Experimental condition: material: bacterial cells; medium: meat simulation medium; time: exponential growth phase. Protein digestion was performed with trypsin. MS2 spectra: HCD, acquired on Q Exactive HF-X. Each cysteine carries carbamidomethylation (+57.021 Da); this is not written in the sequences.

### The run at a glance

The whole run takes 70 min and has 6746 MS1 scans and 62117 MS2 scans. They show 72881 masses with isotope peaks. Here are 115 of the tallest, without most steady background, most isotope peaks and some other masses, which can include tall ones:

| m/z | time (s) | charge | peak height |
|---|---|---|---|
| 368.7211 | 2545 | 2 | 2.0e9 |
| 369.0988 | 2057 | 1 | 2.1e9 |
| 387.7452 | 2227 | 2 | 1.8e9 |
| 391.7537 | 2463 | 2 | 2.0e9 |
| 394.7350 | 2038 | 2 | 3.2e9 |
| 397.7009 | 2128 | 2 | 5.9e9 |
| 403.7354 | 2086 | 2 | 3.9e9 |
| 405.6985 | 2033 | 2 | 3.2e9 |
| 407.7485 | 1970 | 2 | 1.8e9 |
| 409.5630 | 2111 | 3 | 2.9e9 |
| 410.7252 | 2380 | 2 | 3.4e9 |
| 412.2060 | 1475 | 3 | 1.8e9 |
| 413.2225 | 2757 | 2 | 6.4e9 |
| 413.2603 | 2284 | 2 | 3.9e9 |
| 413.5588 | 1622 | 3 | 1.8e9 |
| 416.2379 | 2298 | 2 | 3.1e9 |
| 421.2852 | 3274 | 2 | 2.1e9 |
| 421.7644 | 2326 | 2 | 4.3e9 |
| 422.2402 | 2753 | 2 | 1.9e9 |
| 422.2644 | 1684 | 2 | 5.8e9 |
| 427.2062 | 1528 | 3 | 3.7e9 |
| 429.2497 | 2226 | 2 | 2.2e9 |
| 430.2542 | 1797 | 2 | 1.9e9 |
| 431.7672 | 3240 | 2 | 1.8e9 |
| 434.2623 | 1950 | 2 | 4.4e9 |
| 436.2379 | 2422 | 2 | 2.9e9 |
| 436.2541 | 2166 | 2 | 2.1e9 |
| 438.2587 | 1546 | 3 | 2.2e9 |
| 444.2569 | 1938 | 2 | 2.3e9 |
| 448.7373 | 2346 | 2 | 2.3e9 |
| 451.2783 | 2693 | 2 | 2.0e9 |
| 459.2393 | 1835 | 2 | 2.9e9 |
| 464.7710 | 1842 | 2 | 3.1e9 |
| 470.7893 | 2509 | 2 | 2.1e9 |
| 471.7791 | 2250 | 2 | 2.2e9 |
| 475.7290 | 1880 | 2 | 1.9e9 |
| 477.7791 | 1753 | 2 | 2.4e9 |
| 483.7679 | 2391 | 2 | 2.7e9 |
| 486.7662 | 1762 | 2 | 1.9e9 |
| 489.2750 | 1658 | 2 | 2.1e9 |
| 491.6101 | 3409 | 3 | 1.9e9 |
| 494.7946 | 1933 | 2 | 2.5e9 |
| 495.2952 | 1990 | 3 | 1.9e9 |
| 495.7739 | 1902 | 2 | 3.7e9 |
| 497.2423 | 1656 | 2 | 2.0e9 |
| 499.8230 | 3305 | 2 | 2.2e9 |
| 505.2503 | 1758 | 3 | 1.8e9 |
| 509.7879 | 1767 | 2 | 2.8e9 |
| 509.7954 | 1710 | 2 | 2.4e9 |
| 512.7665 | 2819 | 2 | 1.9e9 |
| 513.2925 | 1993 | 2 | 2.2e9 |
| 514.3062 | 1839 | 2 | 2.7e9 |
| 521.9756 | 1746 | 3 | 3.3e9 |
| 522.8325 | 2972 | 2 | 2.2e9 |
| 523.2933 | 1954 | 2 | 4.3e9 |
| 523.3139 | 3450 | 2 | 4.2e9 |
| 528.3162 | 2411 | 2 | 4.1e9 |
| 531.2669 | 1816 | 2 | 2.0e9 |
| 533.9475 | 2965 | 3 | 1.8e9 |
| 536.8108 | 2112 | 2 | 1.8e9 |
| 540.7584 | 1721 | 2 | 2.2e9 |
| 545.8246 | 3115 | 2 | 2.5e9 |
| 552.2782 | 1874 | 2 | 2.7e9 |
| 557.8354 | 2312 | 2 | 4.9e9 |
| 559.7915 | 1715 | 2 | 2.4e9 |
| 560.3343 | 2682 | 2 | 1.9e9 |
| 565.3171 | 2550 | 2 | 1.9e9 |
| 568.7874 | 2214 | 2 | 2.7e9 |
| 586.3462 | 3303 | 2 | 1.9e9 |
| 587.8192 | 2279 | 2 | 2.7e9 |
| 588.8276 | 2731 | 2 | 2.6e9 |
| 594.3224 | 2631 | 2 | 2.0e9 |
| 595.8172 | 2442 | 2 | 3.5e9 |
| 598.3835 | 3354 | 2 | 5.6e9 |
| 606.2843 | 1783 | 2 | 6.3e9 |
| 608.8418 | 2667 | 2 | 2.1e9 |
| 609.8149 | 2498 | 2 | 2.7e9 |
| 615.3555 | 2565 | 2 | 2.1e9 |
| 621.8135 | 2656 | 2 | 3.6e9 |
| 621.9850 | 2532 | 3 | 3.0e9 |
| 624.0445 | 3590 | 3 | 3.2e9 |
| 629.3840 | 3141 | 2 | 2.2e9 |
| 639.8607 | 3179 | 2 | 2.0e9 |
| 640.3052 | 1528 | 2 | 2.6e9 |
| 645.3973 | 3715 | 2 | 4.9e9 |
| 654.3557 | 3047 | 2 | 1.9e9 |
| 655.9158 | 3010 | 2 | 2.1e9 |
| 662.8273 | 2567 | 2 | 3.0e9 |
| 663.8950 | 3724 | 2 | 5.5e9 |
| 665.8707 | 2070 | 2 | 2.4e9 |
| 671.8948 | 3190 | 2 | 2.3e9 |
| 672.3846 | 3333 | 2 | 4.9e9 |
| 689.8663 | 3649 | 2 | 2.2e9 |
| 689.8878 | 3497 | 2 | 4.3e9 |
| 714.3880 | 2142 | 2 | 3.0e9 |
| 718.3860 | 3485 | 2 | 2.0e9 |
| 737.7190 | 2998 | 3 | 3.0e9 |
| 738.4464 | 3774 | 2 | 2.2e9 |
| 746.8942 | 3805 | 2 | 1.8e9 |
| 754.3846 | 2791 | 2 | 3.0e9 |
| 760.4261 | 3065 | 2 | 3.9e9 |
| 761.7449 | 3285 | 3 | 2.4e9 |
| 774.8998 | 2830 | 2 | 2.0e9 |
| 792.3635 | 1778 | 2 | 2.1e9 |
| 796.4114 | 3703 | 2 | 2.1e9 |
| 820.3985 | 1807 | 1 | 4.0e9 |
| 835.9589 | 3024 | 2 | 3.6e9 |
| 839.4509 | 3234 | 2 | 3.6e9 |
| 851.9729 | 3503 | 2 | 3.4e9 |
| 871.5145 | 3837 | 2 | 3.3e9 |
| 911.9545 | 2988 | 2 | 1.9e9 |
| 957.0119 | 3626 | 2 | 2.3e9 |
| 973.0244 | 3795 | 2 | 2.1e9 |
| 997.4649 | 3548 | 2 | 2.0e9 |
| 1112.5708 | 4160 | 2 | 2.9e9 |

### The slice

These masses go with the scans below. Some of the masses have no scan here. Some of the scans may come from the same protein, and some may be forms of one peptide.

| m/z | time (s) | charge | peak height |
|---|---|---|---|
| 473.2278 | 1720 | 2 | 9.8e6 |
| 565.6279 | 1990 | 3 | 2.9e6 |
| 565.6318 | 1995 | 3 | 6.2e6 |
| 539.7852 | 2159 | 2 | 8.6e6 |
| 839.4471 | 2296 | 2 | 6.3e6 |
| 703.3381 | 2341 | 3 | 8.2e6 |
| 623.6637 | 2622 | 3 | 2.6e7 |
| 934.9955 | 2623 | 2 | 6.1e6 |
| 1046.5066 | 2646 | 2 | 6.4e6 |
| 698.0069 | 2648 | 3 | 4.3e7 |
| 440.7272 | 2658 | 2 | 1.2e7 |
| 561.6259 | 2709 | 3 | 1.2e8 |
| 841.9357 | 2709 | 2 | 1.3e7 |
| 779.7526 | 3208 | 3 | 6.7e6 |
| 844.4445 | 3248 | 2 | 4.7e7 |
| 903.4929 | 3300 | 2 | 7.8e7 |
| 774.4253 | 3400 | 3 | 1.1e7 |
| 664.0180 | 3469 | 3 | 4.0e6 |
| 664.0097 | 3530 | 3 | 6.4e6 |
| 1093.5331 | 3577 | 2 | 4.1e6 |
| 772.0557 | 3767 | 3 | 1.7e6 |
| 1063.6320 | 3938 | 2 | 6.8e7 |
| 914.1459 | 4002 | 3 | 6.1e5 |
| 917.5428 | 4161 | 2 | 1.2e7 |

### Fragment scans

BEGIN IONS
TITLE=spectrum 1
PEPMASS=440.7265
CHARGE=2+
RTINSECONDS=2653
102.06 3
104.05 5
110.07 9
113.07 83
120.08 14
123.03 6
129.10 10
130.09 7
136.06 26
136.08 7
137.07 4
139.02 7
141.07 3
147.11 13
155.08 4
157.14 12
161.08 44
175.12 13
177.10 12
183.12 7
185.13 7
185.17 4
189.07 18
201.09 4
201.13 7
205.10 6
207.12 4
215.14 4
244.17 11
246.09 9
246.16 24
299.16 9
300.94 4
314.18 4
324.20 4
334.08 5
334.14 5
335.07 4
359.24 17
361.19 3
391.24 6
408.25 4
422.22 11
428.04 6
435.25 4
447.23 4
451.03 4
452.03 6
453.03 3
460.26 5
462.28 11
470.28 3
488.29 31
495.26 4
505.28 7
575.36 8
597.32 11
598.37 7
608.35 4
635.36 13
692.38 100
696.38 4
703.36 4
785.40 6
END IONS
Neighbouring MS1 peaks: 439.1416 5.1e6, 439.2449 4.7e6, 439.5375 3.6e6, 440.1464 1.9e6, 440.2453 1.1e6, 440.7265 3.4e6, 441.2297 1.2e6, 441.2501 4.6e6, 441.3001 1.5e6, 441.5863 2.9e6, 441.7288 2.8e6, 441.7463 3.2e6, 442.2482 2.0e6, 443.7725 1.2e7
Peak labels: {"y(1)": 175.12, "y(2)": 246.16, "y(3)": 359.24, "y(4)": 488.29, "y(5)": 635.36, "y(6)": 692.38, "b(2)": 189.07, "b(3)": 246.09, "y(4)-H2O": 470.28, "a(2)": 161.08, "internal IA-CO": 157.14, "internal GF-CO": 177.10, "internal IA": 185.13, "internal GF": 205.10, "internal EIA": 314.18, "internal GFE": 334.14, "internal GFEI": 447.23, "E immonium": 102.06, "M immonium": 104.05, "F immonium": 120.08}
First choice: GMGFEIAR
Estimated confidence: 99%
Not ruled out: nothing close

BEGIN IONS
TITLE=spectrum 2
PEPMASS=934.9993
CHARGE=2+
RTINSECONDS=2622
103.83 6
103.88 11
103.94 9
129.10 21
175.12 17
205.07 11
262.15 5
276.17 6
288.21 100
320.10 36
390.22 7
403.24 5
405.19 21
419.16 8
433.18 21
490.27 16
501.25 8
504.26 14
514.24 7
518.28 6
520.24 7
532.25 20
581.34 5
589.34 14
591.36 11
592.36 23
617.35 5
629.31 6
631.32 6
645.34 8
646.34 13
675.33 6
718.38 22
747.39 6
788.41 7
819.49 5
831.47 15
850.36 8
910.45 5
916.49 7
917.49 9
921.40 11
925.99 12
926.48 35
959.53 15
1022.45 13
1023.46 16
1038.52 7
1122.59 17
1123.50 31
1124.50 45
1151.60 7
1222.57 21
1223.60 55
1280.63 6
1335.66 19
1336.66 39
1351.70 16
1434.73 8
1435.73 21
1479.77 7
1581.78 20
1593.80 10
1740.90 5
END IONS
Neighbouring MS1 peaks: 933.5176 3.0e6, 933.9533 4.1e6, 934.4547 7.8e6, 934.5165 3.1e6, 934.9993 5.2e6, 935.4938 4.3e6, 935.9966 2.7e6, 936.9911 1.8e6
Peak labels: {"y(1)": 175.12, "y(2)": 288.21, "y(3)": 403.24, "y(4)": 490.27, "y(5)": 589.34, "y(6)": 718.38, "y(7)": 831.47, "y(8)": 959.53, "y(9)": 1122.59, "y(11)": 1351.70, "y(12)": 1479.77, "y(13)": 1593.80, "b(2)": 276.17, "b(4)": 518.28, "b(5)": 646.34, "b(6)": 747.39, "b(7)": 910.45, "b(8)": 1038.52, "b(9)": 1151.60, "b(13)": 1581.78, "b(4)-NH3": 501.25, "b(5)-NH3": 629.31, "parent-H2O++": 925.99, "parent-NH3++": 926.48}
First choice: KFNQQTYQIEVSDIR
Estimated confidence: 90%
Not ruled out: nothing close
Apparently also in the isolation window: GM[Oxidation]DIVIVTTANTDEESR [z=2] - b(2) 205.07, y(2) 262.15, b(3) 320.10, b(4) 433.18, y(4) 520.24, b(5) 532.25, b(6) 645.34, y(7) 850.36, y(8) 921.40, y(9) 1022.45, y(10) 1123.50, y(11) 1222.57, y(12) 1335.66, y(13) 1434.73

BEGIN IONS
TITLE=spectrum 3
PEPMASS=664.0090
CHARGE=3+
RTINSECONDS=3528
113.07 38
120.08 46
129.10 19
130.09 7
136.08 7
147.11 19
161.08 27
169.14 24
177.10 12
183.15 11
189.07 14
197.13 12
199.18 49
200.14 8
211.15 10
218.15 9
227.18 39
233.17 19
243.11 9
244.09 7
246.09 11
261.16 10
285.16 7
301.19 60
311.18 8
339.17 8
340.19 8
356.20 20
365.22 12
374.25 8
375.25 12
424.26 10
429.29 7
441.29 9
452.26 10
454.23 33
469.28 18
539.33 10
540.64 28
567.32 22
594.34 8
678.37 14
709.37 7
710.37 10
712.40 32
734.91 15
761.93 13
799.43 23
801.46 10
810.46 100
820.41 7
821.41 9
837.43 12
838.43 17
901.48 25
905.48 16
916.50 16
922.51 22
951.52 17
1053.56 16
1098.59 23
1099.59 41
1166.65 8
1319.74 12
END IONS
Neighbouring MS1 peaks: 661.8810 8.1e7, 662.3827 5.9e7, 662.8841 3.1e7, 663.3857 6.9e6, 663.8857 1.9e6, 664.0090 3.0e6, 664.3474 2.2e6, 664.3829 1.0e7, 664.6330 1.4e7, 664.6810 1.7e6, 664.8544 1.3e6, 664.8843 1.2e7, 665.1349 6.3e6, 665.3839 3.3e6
Peak labels: {"y(1)": 147.11, "y(2)": 218.15, "y(3)": 365.22, "y(8)": 916.50, "y(12)++": 678.37, "y(13)++": 734.91, "y(14)++": 799.43, "y(16)++": 901.48, "b(2)": 189.07, "b(3)": 246.09, "y(1)-H2O": 129.10, "y(1)-NH3": 130.09, "y(2)-H2O": 200.14, "a(2)": 161.08, "internal N[Deamidated]GA": 244.09, "F immonium": 120.08, "Y immonium": 136.08}
First choice: GMGFEIARPN[Deamidated]GAFYIFAK
Estimated confidence: 95%
Not ruled out: nothing close

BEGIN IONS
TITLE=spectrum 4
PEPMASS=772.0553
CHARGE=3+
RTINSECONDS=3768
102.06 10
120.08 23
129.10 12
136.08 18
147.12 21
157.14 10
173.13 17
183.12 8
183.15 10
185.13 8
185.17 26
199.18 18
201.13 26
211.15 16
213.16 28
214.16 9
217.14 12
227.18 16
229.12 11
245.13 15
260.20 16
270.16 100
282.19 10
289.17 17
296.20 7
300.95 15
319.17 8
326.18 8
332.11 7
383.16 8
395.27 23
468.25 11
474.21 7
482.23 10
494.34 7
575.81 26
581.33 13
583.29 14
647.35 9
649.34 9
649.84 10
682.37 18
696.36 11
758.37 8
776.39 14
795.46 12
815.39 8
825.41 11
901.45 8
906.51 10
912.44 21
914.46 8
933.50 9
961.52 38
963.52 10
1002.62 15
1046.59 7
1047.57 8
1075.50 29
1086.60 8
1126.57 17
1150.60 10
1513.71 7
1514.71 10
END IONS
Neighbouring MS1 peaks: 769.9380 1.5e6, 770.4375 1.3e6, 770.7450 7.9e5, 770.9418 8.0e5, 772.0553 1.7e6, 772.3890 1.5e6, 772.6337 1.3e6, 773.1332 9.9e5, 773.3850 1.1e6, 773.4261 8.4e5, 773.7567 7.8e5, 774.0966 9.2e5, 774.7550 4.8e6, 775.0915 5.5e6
Peak labels: {"y(1)": 147.12, "y(3)": 319.17, "y(4)": 482.23, "y(6)": 696.36, "y(7)": 825.41, "y(8)": 912.44, "y(9)": 1075.50, "b(5)": 583.29, "b(6)": 682.37, "b(7)": 795.46, "b(10)": 1126.57, "y(1)-H2O": 129.10, "internal SDE": 332.11, "E immonium": 102.06, "F immonium": 120.08, "Y immonium": 136.08}
First choice: AHNIFVISDEIYSELTYGDK
Estimated confidence: 99%
Not ruled out: nothing close

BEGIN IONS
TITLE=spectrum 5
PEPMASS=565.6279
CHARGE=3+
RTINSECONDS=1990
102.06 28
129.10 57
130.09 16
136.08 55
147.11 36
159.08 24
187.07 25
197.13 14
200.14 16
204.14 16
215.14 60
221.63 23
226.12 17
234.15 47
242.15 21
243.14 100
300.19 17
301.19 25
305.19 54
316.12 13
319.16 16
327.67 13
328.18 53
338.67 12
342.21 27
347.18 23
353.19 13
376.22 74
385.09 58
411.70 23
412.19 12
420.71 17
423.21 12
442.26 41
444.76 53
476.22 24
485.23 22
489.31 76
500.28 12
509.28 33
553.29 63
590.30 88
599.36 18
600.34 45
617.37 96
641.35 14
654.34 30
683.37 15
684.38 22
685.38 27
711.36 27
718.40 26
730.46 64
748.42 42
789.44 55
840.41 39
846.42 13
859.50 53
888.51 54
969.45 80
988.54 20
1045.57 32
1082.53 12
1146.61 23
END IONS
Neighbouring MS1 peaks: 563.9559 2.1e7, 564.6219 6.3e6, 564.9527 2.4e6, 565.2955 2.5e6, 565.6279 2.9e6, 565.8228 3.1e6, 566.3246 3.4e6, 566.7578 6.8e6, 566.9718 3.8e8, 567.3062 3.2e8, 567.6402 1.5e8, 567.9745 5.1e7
Peak labels: nothing assigned
First choice: unidentified

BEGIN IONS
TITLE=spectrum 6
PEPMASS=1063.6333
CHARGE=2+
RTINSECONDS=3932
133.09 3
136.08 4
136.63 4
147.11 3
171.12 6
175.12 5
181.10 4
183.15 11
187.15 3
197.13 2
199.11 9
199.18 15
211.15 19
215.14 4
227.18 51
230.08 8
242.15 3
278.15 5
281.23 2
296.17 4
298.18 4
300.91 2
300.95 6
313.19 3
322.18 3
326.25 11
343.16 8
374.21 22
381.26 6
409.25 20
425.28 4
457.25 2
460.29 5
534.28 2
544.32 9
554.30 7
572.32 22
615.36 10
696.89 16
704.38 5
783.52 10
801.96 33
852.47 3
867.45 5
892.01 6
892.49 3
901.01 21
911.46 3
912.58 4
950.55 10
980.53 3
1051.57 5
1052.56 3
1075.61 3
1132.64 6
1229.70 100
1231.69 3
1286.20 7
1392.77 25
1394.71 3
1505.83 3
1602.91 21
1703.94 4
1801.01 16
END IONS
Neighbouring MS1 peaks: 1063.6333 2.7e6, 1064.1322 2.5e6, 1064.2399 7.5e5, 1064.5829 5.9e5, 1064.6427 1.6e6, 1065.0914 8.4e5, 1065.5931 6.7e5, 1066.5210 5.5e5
Peak labels: {"y(1)": 175.12, "y(4)": 460.29, "y(7)": 783.52, "y(10)": 1132.64, "y(11)": 1229.70, "y(11)++": 615.36, "y(12)": 1392.77, "y(12)++": 696.89, "y(14)": 1602.91, "y(14)++": 801.96, "y(15)": 1703.94, "y(16)": 1801.01, "y(16)++": 901.01, "y(17)++": 950.55, "b(2)": 227.18, "b(3)": 326.25, "y(16)-H2O++": 892.01, "y(16)-NH3++": 892.49, "a(2)": 199.18, "internal PT-CO": 171.12, "internal PT-H2O": 181.10, "internal PI-CO": 183.15, "internal IT-CO": 187.15, "internal VP": 197.13, "internal PT": 199.11, "internal PI": 211.15, "internal IT": 215.14, "internal PTP-H2O": 278.15, "internal PTP": 296.17, "internal VPT": 298.18, "internal PIY": 374.21, "internal PTPI": 409.25, "internal PLIT": 425.28, "internal PTPIY": 572.32, "Y immonium": 136.08}
First choice: ILVPTPIYPGYEPLITLAR
Estimated confidence: 65%
Not ruled out: IIVPTPIYPGYEPLITLAR (30%)
These differ only by I and L, which have the same mass.
Apparently also in the isolation window: DNLLQM[Oxidation]DDIALYGLDIMR [z=2] - b(2) 230.08, b(3) 343.16, y(4) 534.28, y(6) 704.38, y(7) 867.45, y(8) 980.53, y(9) 1051.57, y(12) 1394.71

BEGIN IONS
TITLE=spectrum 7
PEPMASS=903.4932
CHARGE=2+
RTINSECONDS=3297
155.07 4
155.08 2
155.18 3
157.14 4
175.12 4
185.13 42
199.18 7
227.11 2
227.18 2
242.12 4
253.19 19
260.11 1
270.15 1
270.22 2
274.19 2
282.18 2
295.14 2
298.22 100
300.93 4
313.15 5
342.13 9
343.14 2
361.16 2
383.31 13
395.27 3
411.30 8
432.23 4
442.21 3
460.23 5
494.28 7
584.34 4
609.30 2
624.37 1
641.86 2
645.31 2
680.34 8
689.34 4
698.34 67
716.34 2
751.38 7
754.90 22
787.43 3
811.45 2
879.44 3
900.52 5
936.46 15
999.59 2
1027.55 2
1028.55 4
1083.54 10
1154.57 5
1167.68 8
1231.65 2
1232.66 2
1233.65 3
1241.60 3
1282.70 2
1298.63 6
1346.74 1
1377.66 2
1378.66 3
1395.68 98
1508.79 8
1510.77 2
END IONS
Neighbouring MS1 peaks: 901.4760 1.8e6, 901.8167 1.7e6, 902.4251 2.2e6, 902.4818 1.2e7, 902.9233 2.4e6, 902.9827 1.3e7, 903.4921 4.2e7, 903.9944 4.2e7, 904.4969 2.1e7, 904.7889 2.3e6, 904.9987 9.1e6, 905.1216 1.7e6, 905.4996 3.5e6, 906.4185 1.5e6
Peak labels: {"y(1)": 175.12, "y(2)": 274.19, "y(4)": 494.28, "y(6)": 680.34, "y(7)": 751.38, "y(8)": 879.44, "y(9)": 936.46, "y(10)": 1083.54, "y(11)": 1154.57, "y(12)": 1241.60, "y(13)": 1298.63, "y(14)": 1395.68, "y(14)++": 698.34, "b(2)": 185.13, "b(3)": 298.22, "b(4)": 411.30, "y(9)-NH3++": 460.23, "y(14)-H2O": 1377.66, "y(14)-NH3": 1378.66, "y(14)-H2O++": 689.34, "a(2)": 157.14, "a(3)": 270.22, "a(4)": 383.31, "internal PG": 155.08, "internal II-CO": 199.18, "internal II": 227.18, "internal PGS": 242.12, "internal PGSA": 313.15, "internal AIIP": 395.27}
First choice: LAIIPGSAFGQAGEGYVR
Estimated confidence: 99%
Not ruled out: nothing close

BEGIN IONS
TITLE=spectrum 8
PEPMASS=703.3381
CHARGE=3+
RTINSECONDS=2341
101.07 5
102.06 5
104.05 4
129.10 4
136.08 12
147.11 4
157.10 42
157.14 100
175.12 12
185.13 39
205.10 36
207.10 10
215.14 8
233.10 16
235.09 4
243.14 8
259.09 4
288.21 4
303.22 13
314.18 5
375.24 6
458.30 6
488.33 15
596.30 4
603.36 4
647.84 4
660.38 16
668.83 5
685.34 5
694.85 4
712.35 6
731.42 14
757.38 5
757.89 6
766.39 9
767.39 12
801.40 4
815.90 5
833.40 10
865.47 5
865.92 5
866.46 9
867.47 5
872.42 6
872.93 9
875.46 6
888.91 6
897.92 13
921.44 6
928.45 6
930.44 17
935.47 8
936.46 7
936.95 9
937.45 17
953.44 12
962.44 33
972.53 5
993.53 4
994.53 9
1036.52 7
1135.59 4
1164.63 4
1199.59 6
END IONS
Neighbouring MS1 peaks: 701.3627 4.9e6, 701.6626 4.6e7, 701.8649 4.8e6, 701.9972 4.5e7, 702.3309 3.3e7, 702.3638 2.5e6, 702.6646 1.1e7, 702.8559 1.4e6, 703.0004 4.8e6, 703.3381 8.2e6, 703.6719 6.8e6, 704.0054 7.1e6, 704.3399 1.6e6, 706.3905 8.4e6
Peak labels: {"y(1)": 175.12, "y(2)": 288.21, "y(3)": 375.24, "y(4)": 488.33, "y(5)": 603.36, "y(6)": 660.38, "y(7)": 731.42, "y(9)": 935.47, "y(10)": 1036.52, "y(11)": 1199.59, "y(12)++": 668.83, "y(13)++": 712.35, "y(15)++": 833.40, "y(16)++": 897.92, "y(17)++": 962.44, "b(2)": 185.13, "b(3)": 314.18, "y(11)-CH4SO": 1135.59, "y(15)-CH4SO++": 801.40, "y(16)-CH4SO++": 865.92, "y(16)-H2O++": 888.91, "y(17)-CH4SO++": 930.44, "y(17)-H2O++": 953.44, "a(2)": 157.14, "internal IE-CO": 215.14, "internal IE": 243.14, "internal EE": 259.09, "Q immonium": 101.07, "E immonium": 102.06, "M immonium": 104.05, "Y immonium": 136.08}
First choice: AIEENQSHYTGM[Oxidation]AGDLSLR
Estimated confidence: 99%
Not ruled out: nothing close

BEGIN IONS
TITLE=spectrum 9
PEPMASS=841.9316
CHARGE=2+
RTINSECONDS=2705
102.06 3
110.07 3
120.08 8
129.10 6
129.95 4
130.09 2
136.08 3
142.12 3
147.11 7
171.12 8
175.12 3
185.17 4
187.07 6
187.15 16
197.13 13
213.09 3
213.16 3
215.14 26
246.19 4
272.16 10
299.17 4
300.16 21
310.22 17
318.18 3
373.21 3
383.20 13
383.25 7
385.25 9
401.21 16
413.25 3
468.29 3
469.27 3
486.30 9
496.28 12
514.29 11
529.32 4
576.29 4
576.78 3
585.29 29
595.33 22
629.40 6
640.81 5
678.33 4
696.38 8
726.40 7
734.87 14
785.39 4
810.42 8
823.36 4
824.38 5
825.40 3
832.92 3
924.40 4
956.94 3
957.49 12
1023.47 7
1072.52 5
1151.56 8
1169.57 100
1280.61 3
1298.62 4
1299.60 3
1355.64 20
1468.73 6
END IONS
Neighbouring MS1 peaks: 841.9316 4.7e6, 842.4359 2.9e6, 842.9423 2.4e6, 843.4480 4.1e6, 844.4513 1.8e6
Peak labels: {"y(1)": 147.11, "y(2)": 246.19, "y(3)": 383.25, "y(5)": 595.33, "y(6)": 696.38, "y(7)": 810.42, "y(8)": 957.49, "y(9)": 1072.52, "y(10)": 1169.57, "y(10)++": 585.29, "y(11)": 1298.62, "y(12)": 1355.64, "y(12)++": 678.33, "y(13)": 1468.73, "y(13)++": 734.87, "y(14)++": 785.39, "b(2)": 215.14, "b(4)": 385.25, "b(5)": 514.29, "y(1)-H2O": 129.10, "y(1)-NH3": 130.09, "y(10)-H2O": 1151.56, "y(10)-H2O++": 576.29, "y(10)-NH3++": 576.78, "y(11)-H2O": 1280.61, "y(11)-H2O++": 640.81, "b(2)-H2O": 197.13, "b(3)-H2O": 310.22, "b(5)-H2O": 496.28, "a(2)": 187.15, "a(5)": 486.30, "parent-H2O++": 832.92, "internal LG": 171.12, "internal GE": 187.07, "internal PD": 213.09, "internal TLG": 272.16, "internal LGE": 300.16, "internal TLGE": 401.21, "E immonium": 102.06, "H immonium": 110.07, "F immonium": 120.08}
First choice: LTLGEPDFNTPDHVK
Estimated confidence: 99%
Not ruled out: nothing close

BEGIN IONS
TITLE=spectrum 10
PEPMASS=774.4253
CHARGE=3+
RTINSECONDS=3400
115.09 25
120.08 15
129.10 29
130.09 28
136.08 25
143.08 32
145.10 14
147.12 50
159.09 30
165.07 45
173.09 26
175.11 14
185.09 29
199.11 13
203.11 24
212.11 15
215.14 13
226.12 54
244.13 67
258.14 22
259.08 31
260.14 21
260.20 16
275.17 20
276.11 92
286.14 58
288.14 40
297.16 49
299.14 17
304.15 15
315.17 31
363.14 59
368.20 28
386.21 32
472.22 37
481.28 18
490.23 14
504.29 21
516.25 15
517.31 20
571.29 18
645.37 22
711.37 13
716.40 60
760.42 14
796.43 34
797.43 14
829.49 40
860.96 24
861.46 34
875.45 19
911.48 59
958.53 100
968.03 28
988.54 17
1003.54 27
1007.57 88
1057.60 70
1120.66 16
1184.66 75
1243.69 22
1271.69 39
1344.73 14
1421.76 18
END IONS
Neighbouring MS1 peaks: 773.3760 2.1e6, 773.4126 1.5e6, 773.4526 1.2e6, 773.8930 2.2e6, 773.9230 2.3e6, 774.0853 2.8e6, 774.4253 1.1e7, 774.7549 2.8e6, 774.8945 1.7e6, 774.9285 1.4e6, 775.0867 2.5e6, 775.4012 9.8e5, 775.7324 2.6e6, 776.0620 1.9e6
Peak labels: {"y(1)": 147.12, "y(2)": 260.20, "y(8)": 1007.57, "y(8)++": 504.29, "y(9)": 1120.66, "y(12)": 1421.76, "y(12)++": 711.37, "y(14)++": 796.43, "y(15)++": 860.96, "y(16)++": 911.48, "y(17)++": 968.03, "y(18)++": 1003.54, "b(2)": 143.08, "b(3)": 244.13, "b(4)": 315.17, "b(5)": 386.21, "y(1)-H2O": 129.10, "y(1)-NH3": 130.09, "b(3)-H2O": 226.12, "b(4)-H2O": 297.16, "b(5)-H2O": 368.20, "b(6)-H2O": 481.28, "a(2)": 115.09, "internal GID": 286.14, "Y immonium": 136.08, "y(15)++ M+1": 861.46}
First choice: AATAALTEGIDDALPMKVEYLK as its M+1 isotope
Estimated confidence: 99%
Not ruled out: nothing close

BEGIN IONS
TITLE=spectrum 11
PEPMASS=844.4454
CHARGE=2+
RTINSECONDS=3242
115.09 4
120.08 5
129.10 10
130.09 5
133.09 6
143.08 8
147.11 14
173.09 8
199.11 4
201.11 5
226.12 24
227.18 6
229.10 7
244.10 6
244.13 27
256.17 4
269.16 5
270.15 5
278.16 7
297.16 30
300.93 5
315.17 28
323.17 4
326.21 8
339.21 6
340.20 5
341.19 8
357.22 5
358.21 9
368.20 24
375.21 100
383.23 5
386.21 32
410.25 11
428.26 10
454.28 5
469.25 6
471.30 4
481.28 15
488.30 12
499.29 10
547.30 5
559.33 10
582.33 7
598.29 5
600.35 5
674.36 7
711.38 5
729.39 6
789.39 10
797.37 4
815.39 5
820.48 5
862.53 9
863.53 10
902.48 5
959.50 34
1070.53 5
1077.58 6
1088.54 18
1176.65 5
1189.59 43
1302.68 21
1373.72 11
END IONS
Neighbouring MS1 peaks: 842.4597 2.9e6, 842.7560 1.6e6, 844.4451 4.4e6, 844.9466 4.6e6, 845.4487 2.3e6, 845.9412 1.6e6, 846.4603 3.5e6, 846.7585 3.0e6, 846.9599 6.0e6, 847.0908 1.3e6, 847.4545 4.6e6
Peak labels: {"y(1)": 147.11, "y(2)": 278.16, "y(3)": 375.21, "y(4)": 488.30, "y(5)": 559.33, "y(6)": 674.36, "y(7)": 789.39, "y(8)": 902.48, "y(9)": 959.50, "y(10)": 1088.54, "y(11)": 1189.59, "y(12)": 1302.68, "y(13)": 1373.72, "b(2)": 143.08, "b(3)": 244.13, "b(4)": 315.17, "b(5)": 386.21, "b(6)": 499.29, "b(7)": 600.35, "b(8)": 729.39, "y(1)-H2O": 129.10, "y(1)-NH3": 130.09, "y(10)-H2O": 1070.53, "b(3)-H2O": 226.12, "b(4)-H2O": 297.16, "b(5)-H2O": 368.20, "b(6)-H2O": 481.28, "b(7)-H2O": 582.33, "b(8)-H2O": 711.38, "a(2)": 115.09, "a(5)": 358.21, "a(6)": 471.30, "internal AT": 173.09, "internal PM-CO": 201.11, "internal PM": 229.10, "internal AAL": 256.17, "internal TAAL": 357.22}
First choice: AATAALTEGIDDALPMK
Estimated confidence: 99%
Not ruled out: nothing close

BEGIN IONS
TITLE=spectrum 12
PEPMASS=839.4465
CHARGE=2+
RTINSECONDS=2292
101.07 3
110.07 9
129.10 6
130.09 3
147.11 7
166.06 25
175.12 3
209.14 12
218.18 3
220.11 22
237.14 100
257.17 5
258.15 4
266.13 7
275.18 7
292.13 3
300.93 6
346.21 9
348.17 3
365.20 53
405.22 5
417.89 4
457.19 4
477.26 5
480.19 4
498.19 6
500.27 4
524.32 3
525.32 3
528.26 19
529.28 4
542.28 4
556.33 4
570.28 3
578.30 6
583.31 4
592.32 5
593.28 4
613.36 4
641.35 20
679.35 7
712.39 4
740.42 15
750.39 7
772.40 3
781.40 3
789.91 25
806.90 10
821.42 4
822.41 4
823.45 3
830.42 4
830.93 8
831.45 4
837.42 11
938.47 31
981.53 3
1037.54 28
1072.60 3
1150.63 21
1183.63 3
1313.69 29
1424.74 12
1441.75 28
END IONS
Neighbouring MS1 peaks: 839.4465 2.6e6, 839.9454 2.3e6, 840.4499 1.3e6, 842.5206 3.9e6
Peak labels: {"y(1)": 147.11, "y(2)": 275.18, "y(3)": 346.21, "y(4)": 477.26, "y(5)": 578.30, "y(6)": 679.35, "y(7)": 750.39, "y(8)": 837.42, "y(9)": 938.47, "y(10)": 1037.54, "y(11)": 1150.63, "y(12)": 1313.69, "y(13)": 1441.75, "y(14)++": 789.91, "b(2)": 237.14, "b(3)": 365.20, "b(4)": 528.26, "b(5)": 641.35, "b(6)": 740.42, "b(9)++": 500.27, "y(1)-H2O": 129.10, "y(1)-NH3": 130.09, "y(2)-H2O": 257.17, "y(2)-NH3": 258.15, "y(13)-NH3": 1424.74, "y(14)-NH3++": 781.40, "b(3)-NH3": 348.17, "b(7)-H2O": 823.45, "b(9)-H2O": 981.53, "b(10)-NH3++": 542.28, "b(11)-H2O": 1183.63, "b(11)-H2O++": 592.32, "a(2)": 209.14, "a(5)": 613.36, "parent-NH3++": 830.93, "internal HQ": 266.13, "internal QY": 292.13, "internal QYL": 405.22, "Q immonium": 101.07, "H immonium": 110.07}
First choice: VHQYLVTSATTMAQK
Estimated confidence: 99%
Not ruled out: nothing close

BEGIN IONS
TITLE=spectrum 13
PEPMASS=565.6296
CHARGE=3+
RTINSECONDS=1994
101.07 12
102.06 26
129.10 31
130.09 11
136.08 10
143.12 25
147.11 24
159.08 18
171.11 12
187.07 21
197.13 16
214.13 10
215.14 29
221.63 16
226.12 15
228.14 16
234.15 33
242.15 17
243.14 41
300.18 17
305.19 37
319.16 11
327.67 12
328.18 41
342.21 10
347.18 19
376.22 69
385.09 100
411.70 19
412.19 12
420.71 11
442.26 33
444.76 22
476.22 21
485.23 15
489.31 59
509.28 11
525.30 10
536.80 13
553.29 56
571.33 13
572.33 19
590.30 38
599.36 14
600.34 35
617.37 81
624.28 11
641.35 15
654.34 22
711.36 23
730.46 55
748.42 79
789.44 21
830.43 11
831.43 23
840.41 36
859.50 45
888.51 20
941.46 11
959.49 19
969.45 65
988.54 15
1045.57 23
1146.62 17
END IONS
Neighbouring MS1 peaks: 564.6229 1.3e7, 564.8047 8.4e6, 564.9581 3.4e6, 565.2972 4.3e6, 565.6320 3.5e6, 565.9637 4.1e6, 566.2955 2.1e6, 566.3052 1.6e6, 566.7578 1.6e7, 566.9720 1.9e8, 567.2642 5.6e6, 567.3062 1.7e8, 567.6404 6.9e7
Peak labels: nothing assigned
First choice: none found

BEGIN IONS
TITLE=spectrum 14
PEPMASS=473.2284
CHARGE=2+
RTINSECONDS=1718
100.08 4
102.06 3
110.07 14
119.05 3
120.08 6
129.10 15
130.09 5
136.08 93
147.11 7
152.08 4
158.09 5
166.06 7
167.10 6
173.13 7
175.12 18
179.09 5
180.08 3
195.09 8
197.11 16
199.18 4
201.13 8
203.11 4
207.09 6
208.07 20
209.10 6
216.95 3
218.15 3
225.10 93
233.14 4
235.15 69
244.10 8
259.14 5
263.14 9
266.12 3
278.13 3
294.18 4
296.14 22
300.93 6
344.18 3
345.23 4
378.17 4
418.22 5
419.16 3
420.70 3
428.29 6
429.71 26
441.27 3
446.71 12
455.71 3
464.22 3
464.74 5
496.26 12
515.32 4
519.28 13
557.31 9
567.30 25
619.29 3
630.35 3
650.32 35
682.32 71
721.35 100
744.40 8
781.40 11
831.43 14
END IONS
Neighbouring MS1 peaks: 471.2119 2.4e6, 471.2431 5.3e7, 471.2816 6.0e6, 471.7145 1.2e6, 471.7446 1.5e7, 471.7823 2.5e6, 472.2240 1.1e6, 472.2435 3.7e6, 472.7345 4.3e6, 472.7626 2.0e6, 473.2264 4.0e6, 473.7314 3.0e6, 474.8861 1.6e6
Peak labels: {"y(1)": 175.12, "y(3)": 418.22, "y(4)": 519.28, "y(5)": 650.32, "y(6)": 721.35, "y(7)++": 429.71, "b(2)": 225.10, "b(3)": 296.14, "y(1)-NH3": 158.09, "y(2)-NH3": 344.18, "y(7)-H2O++": 420.70, "b(2)-H2O": 207.09, "b(3)-H2O": 278.13, "a(2)": 197.11, "parent-H2O++": 464.22, "H immonium": 110.07}
First choice: SHAMTGWR
Estimated confidence: 99%
Not ruled out: nothing close
Apparently also in the isolation window: ISNDSPIAK [z=2] - y(1) 147.11, b(2) 201.13, y(2) 218.15, y(4) 428.29, y(5) 515.32, y(6) 630.35, y(7) 744.40, y(8) 831.43

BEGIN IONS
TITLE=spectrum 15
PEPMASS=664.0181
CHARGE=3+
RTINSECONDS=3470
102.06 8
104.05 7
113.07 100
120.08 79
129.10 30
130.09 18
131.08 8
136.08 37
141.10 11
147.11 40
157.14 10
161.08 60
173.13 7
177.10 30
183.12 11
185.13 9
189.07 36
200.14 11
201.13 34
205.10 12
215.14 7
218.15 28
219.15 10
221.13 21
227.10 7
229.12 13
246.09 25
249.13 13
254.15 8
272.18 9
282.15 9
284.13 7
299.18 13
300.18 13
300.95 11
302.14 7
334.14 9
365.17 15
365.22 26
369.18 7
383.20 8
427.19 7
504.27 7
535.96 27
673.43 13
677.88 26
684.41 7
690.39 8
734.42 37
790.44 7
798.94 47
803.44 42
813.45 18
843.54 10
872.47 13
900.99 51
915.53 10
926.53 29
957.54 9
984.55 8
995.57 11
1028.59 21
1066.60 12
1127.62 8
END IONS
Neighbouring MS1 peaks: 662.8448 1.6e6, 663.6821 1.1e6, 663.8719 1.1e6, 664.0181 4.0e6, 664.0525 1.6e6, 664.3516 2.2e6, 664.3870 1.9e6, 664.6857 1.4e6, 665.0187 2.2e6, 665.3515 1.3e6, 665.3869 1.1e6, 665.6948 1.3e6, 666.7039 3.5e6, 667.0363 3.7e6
Peak labels: {"y(1)": 147.11, "y(2)": 218.15, "y(3)": 365.22, "y(3)++": 183.12, "y(12)++": 677.88, "y(13)++": 734.42, "y(14)++": 798.94, "y(15)++": 872.47, "y(16)++": 900.99, "b(2)": 189.07, "b(3)": 246.09, "y(1)-H2O": 129.10, "y(1)-NH3": 130.09, "y(2)-H2O": 200.14, "y(2)-NH3": 201.13, "a(2)": 161.08, "internal IA-CO": 157.14, "internal GF-CO": 177.10, "internal IA": 185.13, "internal GF": 205.10, "internal GFE": 334.14, "E immonium": 102.06, "M immonium": 104.05, "F immonium": 120.08, "Y immonium": 136.08}
First choice: GMGFEIARPNGAFYIFAK as its M+1 isotope
Estimated confidence: 90%
Not ruled out: nothing close

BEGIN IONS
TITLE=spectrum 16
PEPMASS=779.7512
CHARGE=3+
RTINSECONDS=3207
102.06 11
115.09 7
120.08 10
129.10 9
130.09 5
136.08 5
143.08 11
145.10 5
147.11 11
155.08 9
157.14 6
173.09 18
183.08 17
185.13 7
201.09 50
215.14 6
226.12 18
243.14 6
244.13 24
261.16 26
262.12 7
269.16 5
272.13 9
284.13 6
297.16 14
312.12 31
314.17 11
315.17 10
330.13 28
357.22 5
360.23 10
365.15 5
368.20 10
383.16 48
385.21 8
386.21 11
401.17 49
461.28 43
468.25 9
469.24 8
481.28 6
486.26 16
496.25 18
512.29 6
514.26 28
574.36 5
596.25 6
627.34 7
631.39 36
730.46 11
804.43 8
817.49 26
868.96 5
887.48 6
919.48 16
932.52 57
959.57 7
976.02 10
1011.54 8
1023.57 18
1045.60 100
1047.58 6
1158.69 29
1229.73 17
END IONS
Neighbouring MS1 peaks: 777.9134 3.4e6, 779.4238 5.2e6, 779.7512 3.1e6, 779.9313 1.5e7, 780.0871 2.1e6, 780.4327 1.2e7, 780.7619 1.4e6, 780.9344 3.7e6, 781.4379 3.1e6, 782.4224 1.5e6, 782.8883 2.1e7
Peak labels: {"y(1)": 147.11, "y(8)": 1023.57, "y(8)++": 512.29, "y(14)++": 804.43, "y(15)++": 868.96, "y(16)++": 919.48, "y(17)++": 976.02, "y(18)++": 1011.54, "b(2)": 143.08, "b(3)": 244.13, "b(4)": 315.17, "b(5)": 386.21, "y(1)-H2O": 129.10, "y(1)-NH3": 130.09, "y(8)-CH4SO": 959.57, "y(16)-CH4SO++": 887.48, "b(3)-H2O": 226.12, "b(4)-H2O": 297.16, "b(5)-H2O": 368.20, "b(6)-H2O": 481.28, "a(2)": 115.09, "E immonium": 102.06, "Y immonium": 136.08}
First choice: AATAALTEGIDDALPM[Oxidation]KVEYLK as its M+1 isotope
Estimated confidence: 90%
Not ruled out: nothing close

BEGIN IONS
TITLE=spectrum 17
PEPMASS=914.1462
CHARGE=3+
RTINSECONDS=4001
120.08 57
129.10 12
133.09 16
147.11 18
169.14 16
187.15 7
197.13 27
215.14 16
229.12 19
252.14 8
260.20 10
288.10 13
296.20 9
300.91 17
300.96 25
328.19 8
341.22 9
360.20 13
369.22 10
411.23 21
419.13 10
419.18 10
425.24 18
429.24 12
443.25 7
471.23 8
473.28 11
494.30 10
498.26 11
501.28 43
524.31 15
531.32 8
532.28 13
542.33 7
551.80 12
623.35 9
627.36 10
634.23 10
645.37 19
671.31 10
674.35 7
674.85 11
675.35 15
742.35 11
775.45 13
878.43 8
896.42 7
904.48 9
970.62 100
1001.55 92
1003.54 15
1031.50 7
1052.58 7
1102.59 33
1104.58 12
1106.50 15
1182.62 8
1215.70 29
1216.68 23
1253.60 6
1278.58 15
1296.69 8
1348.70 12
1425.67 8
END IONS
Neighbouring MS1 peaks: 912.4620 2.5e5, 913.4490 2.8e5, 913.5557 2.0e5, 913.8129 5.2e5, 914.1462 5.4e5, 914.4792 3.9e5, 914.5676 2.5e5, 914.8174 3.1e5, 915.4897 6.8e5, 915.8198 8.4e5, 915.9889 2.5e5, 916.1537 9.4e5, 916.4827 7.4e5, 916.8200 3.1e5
Peak labels: {"y(1)": 147.11, "y(2)": 260.20, "y(5)": 531.32, "y(7)": 775.45, "y(8)": 904.48, "y(9)": 1001.55, "y(9)++": 501.28, "y(10)": 1102.59, "y(10)++": 551.80, "y(20)++": 1104.58, "b(4)": 369.22, "b(5)": 532.28, "b(6)": 645.37, "b(12)": 1278.58, "b(13)": 1425.67, "y(1)-H2O": 129.10, "b(3)-H2O": 252.14, "b(6)-H2O": 627.36, "a(4)": 341.22, "internal PVY": 360.20, "internal PEMI": 471.23, "internal PVYI": 473.28, "internal PEMIEA": 671.31, "F immonium": 120.08}
First choice: ATPVYIDTTSNDFVLTPEMIEAAIK as its M+1 isotope
Estimated confidence: 99%
Not ruled out: nothing close

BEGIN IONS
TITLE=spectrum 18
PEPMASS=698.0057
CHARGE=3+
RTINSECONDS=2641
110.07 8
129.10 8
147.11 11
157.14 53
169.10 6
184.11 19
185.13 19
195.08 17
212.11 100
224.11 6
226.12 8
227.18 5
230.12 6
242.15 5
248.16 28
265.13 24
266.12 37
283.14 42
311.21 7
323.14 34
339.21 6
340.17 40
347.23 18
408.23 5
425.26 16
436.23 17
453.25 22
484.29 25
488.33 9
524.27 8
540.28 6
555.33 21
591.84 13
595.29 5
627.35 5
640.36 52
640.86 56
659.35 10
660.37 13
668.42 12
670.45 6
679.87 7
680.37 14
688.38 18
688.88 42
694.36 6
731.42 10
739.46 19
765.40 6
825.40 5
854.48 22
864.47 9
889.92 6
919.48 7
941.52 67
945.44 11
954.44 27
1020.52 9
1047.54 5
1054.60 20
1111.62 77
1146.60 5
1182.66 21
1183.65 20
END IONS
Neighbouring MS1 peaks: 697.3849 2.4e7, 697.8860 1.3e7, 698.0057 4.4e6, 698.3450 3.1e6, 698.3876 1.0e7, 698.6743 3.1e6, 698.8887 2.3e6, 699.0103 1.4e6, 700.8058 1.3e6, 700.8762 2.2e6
Compared with scan 8, the neutral mass is about 16.00 Da lighter. The peaks in common include that scan's b(2), y(4), y(6) and y(7). Shifted by that mass, divided by the ion's charge: that scan's y(9) to 919.48, y(10) to 1020.52, y(15)++ to 825.40, y(16)++ to 889.92, y(17)++ to 954.44.
Peak labels: {"y(4)": 488.33, "y(6)": 660.37, "y(7)": 731.42, "y(9)": 919.48, "y(10)": 1020.52, "y(15)++": 825.40, "y(16)++": 889.92, "y(17)++": 954.44, "b(2)": 185.13, "y(17)-H2O++": 945.44, "a(2)": 157.14, "H immonium": 110.07}
First choice: AIEENQSHYTGMAGDLSLR
Estimated confidence: 90%
Not ruled out: nothing close
Apparently also in the isolation window: NPAGLSDALAHVTK [z=2] - y(1) 147.11, b(2) 212.11, y(2) 248.16, b(3) 283.14, b(4) 340.17, y(3) 347.23, b(5) 453.25, y(4) 484.29, b(6) 540.28, y(5) 555.33, y(6) 668.42, y(7) 739.46, y(8) 854.48, y(9) 941.52, b(11) 1047.54, y(10) 1054.60, y(11) 1111.62, b(12) 1146.60, y(12) 1182.66

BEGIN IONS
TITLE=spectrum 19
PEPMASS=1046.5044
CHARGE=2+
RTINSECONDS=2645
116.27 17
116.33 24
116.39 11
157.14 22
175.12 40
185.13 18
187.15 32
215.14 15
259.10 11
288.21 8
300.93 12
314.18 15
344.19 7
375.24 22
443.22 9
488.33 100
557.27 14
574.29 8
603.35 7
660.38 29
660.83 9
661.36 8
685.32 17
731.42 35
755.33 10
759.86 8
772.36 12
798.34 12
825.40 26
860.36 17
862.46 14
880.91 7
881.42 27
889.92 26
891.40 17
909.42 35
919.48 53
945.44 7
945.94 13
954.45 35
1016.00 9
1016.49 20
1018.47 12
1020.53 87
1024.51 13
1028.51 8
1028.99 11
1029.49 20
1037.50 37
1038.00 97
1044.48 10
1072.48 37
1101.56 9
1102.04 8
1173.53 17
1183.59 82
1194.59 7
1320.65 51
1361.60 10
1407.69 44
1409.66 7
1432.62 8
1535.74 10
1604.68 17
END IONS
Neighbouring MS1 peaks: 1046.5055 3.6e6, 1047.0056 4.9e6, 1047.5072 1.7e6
The same neutral mass as scan 18, at another charge and at about the same time. The peaks in common include that scan's y(4), y(6), y(7), y(9), y(10), y(15)++, y(16)++ and y(17)++.
Peak labels: {"y(1)": 175.12, "y(2)": 288.21, "y(3)": 375.24, "y(4)": 488.33, "y(5)": 603.35, "y(6)": 660.38, "y(7)": 731.42, "y(8)": 862.46, "y(9)": 919.48, "y(10)": 1020.53, "y(11)": 1183.59, "y(12)": 1320.65, "y(12)++": 660.83, "y(13)": 1407.69, "y(14)": 1535.74, "y(15)++": 825.40, "y(16)++": 889.92, "y(17)++": 954.45, "b(2)": 185.13, "b(3)": 314.18, "b(4)": 443.22, "b(5)": 557.27, "b(6)": 685.32, "b(7)": 772.36, "b(8)": 909.42, "b(9)": 1072.48, "b(10)": 1173.53, "b(12)": 1361.60, "b(15)": 1604.68, "y(14)-NH3++": 759.86, "y(16)-H2O++": 880.91, "y(17)-H2O++": 945.44, "b(7)-NH3": 755.33, "b(8)-H2O": 891.40, "a(2)": 157.14, "a(8)": 881.42, "a(9)": 1044.48, "parent-H2O++": 1037.50, "parent-NH3++": 1038.00, "internal EE": 259.10, "y(17)-H2O++ M+1": 945.94}
First choice: AIEENQSHYTGMAGDLSLR
Estimated confidence: 99%
Not ruled out: nothing close

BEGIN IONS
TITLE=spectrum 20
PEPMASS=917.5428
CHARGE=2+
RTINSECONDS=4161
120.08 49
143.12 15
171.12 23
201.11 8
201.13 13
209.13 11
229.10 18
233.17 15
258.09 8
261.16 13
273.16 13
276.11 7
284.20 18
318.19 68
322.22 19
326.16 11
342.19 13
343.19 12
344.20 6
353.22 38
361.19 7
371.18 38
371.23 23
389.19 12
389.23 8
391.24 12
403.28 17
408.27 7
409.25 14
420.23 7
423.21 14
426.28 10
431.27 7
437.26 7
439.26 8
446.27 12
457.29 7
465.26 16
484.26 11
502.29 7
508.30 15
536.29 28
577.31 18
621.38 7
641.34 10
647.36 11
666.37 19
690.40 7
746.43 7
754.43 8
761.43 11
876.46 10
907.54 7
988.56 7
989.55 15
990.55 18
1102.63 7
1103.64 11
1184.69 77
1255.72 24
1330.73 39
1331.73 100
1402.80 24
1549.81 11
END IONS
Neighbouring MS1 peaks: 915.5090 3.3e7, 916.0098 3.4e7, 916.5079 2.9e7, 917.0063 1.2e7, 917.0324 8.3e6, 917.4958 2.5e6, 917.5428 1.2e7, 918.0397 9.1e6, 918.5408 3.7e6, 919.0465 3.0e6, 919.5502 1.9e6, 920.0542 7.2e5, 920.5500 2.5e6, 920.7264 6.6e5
Peak labels: {"y(3)": 391.24, "y(5)": 647.36, "y(8)": 988.56, "y(10)": 1184.69, "y(11)": 1255.72, "y(12)": 1402.80, "b(2)": 171.12, "b(3)": 318.19, "b(4)": 431.27, "b(7)": 746.43, "a(2)": 143.12, "a(4)": 403.28, "internal PVEL": 439.26, "internal GFIF": 465.26, "F immonium": 120.08}
First choice: IGFIFAPVELVQQLMK as its M+1 isotope
Estimated confidence: 90%
Not ruled out: nothing close

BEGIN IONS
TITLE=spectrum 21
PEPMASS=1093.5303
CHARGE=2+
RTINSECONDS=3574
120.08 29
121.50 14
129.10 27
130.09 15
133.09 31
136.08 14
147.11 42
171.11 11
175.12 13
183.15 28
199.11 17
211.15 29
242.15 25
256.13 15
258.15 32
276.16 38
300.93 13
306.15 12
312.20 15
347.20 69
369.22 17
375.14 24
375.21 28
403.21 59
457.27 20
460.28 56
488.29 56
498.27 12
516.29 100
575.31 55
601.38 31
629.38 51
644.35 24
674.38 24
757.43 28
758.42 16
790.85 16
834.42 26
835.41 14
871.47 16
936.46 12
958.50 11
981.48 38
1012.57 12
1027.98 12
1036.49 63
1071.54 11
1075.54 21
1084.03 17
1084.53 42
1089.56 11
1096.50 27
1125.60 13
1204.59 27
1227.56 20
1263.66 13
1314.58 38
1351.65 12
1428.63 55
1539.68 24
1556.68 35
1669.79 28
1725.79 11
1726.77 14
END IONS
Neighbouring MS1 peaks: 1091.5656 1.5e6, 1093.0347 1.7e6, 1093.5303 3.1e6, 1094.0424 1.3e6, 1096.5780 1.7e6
Peak labels: {"y(1)": 147.11, "y(2)": 276.16, "y(3)": 347.20, "y(4)": 460.28, "y(5)": 575.31, "y(6)": 674.38, "y(7)": 834.42, "y(8)": 981.48, "y(9)": 1096.50, "y(10)": 1227.56, "y(11)": 1314.58, "y(12)": 1428.63, "y(13)": 1556.68, "y(14)": 1669.79, "y(18)++": 1036.49, "b(2)": 211.15, "b(3)": 312.20, "b(4)": 369.22, "b(5)": 516.29, "b(6)": 629.38, "b(7)": 757.43, "b(8)": 871.47, "b(9)": 958.50, "b(10)": 1089.56, "b(11)": 1204.59, "b(12)": 1351.65, "b(15)": 1725.79, "y(1)-H2O": 129.10, "y(1)-NH3": 130.09, "y(2)-H2O": 258.15, "y(13)-NH3": 1539.68, "y(18)-NH3++": 1027.98, "b(5)-H2O": 498.27, "b(10)-H2O": 1071.54, "a(2)": 183.15, "a(5)": 488.29, "a(6)": 601.38, "parent-H2O++": 1084.03, "parent-NH3++": 1084.53, "internal PT-CO": 171.11, "internal PT": 199.11, "internal IQ": 242.15, "internal PTG": 256.13, "internal TGF": 306.15, "internal CVD": 375.14, "internal PTGF": 403.21, "internal PTGFIQ": 644.35, "F immonium": 120.08}
First choice: IPTGFIQNSMDFCVDLAEK as its M+1 isotope
Estimated confidence: 99%
Not ruled out: nothing close

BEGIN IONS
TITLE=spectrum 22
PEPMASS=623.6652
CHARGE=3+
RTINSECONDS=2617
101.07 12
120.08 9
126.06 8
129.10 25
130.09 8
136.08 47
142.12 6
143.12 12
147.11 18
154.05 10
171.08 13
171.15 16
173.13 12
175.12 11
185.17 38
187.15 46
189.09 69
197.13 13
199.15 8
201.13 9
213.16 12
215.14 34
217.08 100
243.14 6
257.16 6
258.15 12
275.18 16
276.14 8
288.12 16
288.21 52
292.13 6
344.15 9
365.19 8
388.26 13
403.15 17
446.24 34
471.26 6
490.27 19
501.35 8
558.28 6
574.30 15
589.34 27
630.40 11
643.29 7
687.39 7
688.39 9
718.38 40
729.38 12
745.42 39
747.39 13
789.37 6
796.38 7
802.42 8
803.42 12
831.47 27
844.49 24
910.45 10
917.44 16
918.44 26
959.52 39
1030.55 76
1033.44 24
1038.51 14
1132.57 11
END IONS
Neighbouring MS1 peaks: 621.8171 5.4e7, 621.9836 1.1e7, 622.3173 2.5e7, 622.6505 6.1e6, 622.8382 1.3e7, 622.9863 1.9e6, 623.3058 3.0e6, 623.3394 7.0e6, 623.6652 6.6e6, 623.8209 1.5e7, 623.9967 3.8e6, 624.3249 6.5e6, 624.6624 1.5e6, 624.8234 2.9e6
The same neutral mass as scan 2, in a different charge state and at about the same time. Recurring here: that scan's b(8), y(1), y(2), y(4), y(5), y(6), y(7) and y(8).
Peak labels: {"y(1)": 175.12, "y(2)": 288.21, "y(4)": 490.27, "y(5)": 589.34, "y(6)": 718.38, "y(7)": 831.47, "y(8)": 959.52, "b(6)": 747.39, "b(7)": 910.45, "b(8)": 1038.51, "y(8)-H2O++": 471.26, "b(6)-H2O": 729.38, "b(6)-H2O++": 365.19, "Q immonium": 101.07, "F immonium": 120.08, "Y immonium": 136.08}
First choice: KFNQQTYQIEVSDIR
Estimated confidence: 99%
Not ruled out: nothing close
Apparently also in the isolation window: SEADVDELIQK [z=2] - y(1) 147.11, b(2) 217.08, y(2) 275.18, b(3) 288.12, y(3) 388.26, b(4) 403.15, y(4) 501.35, y(5) 630.40, y(6) 745.42, y(7) 844.49, y(9) 1030.55

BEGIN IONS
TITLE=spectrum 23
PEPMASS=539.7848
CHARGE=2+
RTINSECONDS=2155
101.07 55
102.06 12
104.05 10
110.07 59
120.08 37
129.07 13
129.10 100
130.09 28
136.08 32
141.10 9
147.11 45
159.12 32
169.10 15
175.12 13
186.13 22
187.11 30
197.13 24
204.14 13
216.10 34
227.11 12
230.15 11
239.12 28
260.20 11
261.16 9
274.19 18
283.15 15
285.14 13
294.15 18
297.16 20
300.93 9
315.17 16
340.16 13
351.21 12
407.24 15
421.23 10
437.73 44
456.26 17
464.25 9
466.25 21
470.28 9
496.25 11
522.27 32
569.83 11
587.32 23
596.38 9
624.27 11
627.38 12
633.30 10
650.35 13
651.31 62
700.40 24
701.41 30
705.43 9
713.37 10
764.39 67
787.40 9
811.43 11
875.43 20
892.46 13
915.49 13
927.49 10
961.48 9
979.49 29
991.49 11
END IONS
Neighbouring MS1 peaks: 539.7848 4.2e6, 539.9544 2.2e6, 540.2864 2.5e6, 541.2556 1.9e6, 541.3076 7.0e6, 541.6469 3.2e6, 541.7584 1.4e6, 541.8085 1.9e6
Peak labels: {"y(1)": 147.11, "y(2)": 260.20, "y(3)": 407.24, "y(4)": 522.27, "y(5)": 651.31, "y(6)": 764.39, "y(7)": 892.46, "y(8)": 979.49, "b(2)": 187.11, "b(3)": 315.17, "y(1)-H2O": 129.10, "y(1)-NH3": 130.09, "y(5)-H2O": 633.30, "y(6)-CH4SO": 700.40, "y(7)-NH3": 875.43, "y(7)-H2O++": 437.73, "y(8)-CH4SO": 915.49, "y(8)-H2O": 961.48, "b(2)-H2O": 169.10, "b(3)-H2O": 297.16, "a(2)": 159.12, "Q immonium": 101.07, "E immonium": 102.06, "M immonium": 104.05}
First choice: VSQIEDM[Oxidation]LK
Estimated confidence: 99%
Not ruled out: nothing close

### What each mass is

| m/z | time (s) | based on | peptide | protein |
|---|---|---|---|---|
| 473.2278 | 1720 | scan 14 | SHAMTGWR | Aminotransferase (A0A7Z8G448) |
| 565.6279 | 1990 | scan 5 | not assigned | - |
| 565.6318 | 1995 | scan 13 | not assigned | - |
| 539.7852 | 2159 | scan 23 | VSQIEDM[Oxidation]LK | Aminotransferase (A0A7Z8G448) |
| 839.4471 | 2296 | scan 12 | VHQYLVTSATTMAQK | Aminotransferase (A0A7Z8G448) |
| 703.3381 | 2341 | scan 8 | AIEENQSHYTGM[Oxidation]AGDLSLR | Aminotransferase (A0A7Z8G448) |
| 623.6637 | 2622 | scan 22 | KFNQQTYQIEVSDIR | Aminotransferase (A0A7Z8G448) |
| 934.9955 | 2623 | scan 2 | KFNQQTYQIEVSDIR | Aminotransferase (A0A7Z8G448) |
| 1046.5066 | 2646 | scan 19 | AIEENQSHYTGMAGDLSLR | Aminotransferase (A0A7Z8G448) |
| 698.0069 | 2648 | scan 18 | AIEENQSHYTGMAGDLSLR | Aminotransferase (A0A7Z8G448) |
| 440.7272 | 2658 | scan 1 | GMGFEIAR | Aminotransferase (A0A7Z8G448) |
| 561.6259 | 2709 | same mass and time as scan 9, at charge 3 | LTLGEPDFNTPDHVK | Aminotransferase (A0A7Z8G448) |
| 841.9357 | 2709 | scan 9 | LTLGEPDFNTPDHVK | Aminotransferase (A0A7Z8G448) |
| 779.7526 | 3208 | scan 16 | AATAALTEGIDDALPM[Oxidation]KVEYLK as its M+1 isotope | Aminotransferase (A0A7Z8G448) |
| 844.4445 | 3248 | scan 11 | AATAALTEGIDDALPMK | Aminotransferase (A0A7Z8G448) |
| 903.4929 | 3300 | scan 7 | LAIIPGSAFGQAGEGYVR | Aminotransferase (A0A7Z8G448) |
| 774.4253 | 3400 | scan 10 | AATAALTEGIDDALPMKVEYLK as its M+1 isotope | Aminotransferase (A0A7Z8G448) |
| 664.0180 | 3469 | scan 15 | GMGFEIARPNGAFYIFAK as its M+1 isotope | Aminotransferase (A0A7Z8G448) |
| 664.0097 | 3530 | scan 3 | GMGFEIARPN[Deamidated]GAFYIFAK | Aminotransferase (A0A7Z8G448) |
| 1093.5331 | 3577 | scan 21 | IPTGFIQNSMDFCVDLAEK as its M+1 isotope | Aminotransferase (A0A7Z8G448) |
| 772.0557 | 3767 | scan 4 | AHNIFVISDEIYSELTYGDK | Aminotransferase (A0A7Z8G448) |
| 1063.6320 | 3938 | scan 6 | ILVPTPIYPGYEPLITLAR (I or L uncertain) | Aminotransferase (A0A7Z8G448) |
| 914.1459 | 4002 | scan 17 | ATPVYIDTTSNDFVLTPEMIEAAIK as its M+1 isotope | Aminotransferase (A0A7Z8G448) |
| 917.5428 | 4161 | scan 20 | IGFIFAPVELVQQLMK as its M+1 isotope | Aminotransferase (A0A7Z8G448) |

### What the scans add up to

- Scans 1, 2, 3, 4, 6, 7, 8, 9, 10, 11, 12, 14, 15, 16, 17, 18, 19, 20, 21, 22 and 23: 16 peptides of Aminotransferase (CKN69_07995, A0A7Z8G448). These scans cover residues 7-21, 27-50, 56-74, 119-162, 198-217, 238-298, 309-345 and 348-365 of its 390 residues.